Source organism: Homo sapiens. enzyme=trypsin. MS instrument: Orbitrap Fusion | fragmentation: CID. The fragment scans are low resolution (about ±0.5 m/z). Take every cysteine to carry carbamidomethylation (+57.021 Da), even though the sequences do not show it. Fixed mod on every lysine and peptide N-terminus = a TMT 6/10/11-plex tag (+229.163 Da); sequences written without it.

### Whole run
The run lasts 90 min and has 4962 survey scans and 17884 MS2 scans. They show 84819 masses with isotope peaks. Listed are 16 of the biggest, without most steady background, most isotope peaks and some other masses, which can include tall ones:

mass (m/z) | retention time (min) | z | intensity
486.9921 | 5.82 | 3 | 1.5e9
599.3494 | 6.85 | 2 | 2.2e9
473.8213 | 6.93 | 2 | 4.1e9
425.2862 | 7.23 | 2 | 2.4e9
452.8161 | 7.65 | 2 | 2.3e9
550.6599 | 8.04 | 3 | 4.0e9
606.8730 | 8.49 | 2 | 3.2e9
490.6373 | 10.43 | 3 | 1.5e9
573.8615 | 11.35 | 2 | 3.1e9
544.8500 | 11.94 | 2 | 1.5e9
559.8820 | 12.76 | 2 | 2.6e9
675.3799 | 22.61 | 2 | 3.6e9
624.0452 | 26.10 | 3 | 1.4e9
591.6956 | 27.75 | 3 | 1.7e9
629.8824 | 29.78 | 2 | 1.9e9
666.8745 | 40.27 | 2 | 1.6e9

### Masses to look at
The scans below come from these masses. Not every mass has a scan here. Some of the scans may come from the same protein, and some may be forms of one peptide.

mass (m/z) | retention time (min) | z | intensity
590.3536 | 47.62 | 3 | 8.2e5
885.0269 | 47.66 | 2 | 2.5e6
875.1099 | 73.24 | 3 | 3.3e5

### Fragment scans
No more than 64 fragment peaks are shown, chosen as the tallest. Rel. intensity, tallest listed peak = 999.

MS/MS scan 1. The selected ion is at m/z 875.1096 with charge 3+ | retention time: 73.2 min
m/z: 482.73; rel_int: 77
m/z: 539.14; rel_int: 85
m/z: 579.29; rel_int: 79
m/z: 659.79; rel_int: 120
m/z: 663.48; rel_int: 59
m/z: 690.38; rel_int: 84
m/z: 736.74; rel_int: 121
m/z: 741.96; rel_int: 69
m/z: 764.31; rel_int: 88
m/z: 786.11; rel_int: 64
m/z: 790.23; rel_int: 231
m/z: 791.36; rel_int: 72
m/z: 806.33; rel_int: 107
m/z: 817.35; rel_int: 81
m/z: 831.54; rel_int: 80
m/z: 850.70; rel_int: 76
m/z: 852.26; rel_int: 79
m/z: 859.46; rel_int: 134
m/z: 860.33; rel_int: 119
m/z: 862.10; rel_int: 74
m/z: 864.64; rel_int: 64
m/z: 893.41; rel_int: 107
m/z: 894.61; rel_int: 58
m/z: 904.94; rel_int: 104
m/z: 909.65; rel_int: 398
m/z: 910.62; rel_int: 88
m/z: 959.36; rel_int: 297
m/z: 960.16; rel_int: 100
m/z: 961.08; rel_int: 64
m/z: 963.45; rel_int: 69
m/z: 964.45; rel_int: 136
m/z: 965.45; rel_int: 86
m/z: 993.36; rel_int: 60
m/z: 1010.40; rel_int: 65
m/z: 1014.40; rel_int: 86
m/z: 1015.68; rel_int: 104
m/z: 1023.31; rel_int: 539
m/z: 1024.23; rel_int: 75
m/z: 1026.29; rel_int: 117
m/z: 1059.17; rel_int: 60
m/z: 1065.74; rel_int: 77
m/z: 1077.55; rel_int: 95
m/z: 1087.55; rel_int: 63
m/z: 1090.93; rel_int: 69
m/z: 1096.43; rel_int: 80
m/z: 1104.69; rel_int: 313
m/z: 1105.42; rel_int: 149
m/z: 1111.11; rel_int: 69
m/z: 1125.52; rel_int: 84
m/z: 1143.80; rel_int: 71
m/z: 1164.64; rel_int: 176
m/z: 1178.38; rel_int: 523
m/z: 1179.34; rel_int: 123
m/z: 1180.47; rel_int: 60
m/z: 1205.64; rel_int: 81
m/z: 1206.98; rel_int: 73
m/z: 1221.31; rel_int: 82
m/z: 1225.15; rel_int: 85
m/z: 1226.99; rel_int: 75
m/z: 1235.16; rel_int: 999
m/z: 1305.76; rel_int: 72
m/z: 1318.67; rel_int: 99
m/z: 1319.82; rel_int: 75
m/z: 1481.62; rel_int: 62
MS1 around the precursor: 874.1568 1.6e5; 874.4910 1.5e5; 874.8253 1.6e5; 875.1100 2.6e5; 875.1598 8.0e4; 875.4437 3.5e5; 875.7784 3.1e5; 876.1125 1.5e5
Possible identities:
  AGNYEEALQLYQHAVQYFLH [very strong, 99%]
Fragment ions: 579.29 = y4, 806.33 = y6, 1305.76 = y10, 764.31 = b5, 893.41 = b6, 964.45 = b7, 1077.55 = b8, 1205.64 = b9, 1318.67 = b10, 659.79 = b10++, 1481.62 = b11, 909.65 = b14++, 959.36 = b15++, 1023.31 = b16++, 1104.69 = b17++, 1178.38 = b18++, 690.38 = y5-NH3, 859.46 = y7-H2O, 1125.52 = y9-NH3, 965.45 = b7 M+1, 1319.82 = b10 M+1

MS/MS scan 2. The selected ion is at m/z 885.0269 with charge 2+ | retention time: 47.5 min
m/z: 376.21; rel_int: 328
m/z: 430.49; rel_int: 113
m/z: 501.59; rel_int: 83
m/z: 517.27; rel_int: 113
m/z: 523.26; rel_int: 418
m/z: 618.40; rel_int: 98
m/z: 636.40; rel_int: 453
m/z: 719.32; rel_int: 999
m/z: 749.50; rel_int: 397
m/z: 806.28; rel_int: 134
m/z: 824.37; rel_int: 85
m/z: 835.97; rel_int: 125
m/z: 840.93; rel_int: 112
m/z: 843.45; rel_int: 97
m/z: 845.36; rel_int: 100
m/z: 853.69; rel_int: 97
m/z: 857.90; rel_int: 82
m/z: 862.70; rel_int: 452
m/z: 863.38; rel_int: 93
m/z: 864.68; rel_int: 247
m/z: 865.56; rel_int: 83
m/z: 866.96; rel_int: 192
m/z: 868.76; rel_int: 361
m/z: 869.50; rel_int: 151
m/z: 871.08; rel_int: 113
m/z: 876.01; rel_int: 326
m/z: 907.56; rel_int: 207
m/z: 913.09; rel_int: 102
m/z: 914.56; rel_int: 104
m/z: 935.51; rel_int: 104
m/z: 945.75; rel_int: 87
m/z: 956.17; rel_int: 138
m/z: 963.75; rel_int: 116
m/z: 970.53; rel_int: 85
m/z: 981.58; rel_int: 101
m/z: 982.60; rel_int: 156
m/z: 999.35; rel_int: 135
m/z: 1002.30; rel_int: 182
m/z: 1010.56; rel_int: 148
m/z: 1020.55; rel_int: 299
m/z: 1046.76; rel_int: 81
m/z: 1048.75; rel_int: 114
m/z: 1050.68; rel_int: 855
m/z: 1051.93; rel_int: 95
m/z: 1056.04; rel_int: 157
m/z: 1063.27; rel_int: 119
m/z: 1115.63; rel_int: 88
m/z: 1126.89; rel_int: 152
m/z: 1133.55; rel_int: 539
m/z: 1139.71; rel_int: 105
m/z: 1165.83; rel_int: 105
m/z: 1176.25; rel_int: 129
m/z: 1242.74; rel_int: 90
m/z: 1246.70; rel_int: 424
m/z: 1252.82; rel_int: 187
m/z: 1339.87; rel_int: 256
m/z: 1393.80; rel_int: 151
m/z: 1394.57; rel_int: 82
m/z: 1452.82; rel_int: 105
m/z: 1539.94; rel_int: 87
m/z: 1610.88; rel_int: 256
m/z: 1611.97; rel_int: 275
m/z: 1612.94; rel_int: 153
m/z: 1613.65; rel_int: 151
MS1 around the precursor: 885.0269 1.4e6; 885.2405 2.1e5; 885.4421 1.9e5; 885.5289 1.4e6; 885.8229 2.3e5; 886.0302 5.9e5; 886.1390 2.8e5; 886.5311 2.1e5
Possible identities:
  SLSSDSTLLLFK [very strong, 99%]
Fragment ions: 376.21 = y1, 523.26 = y2, 636.40 = y3, 749.50 = y4, 862.70 = y5, 963.75 = y6, 1050.68 = y7, 1165.83 = y8, 1252.82 = y9, 1339.87 = y10, 1452.82 = y11, 430.49 = b2, 517.27 = b3, 719.32 = b5, 806.28 = b6, 907.56 = b7, 1020.55 = b8, 1133.55 = b9, 1246.70 = b10, 1393.80 = b11, 618.40 = y3-H2O, 1115.63 = b9-H2O, 876.01 = prec-H2O++

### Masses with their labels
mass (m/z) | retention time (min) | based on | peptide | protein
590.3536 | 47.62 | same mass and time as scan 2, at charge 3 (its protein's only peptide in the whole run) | SLSSDSTLLLFK | CLSPN (rests on one peptide)
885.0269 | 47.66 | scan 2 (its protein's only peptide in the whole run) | SLSSDSTLLLFK | CLSPN (rests on one peptide)
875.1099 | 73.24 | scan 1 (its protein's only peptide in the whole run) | AGNYEEALQLYQHAVQYFLH | VPS4B (rests on one peptide)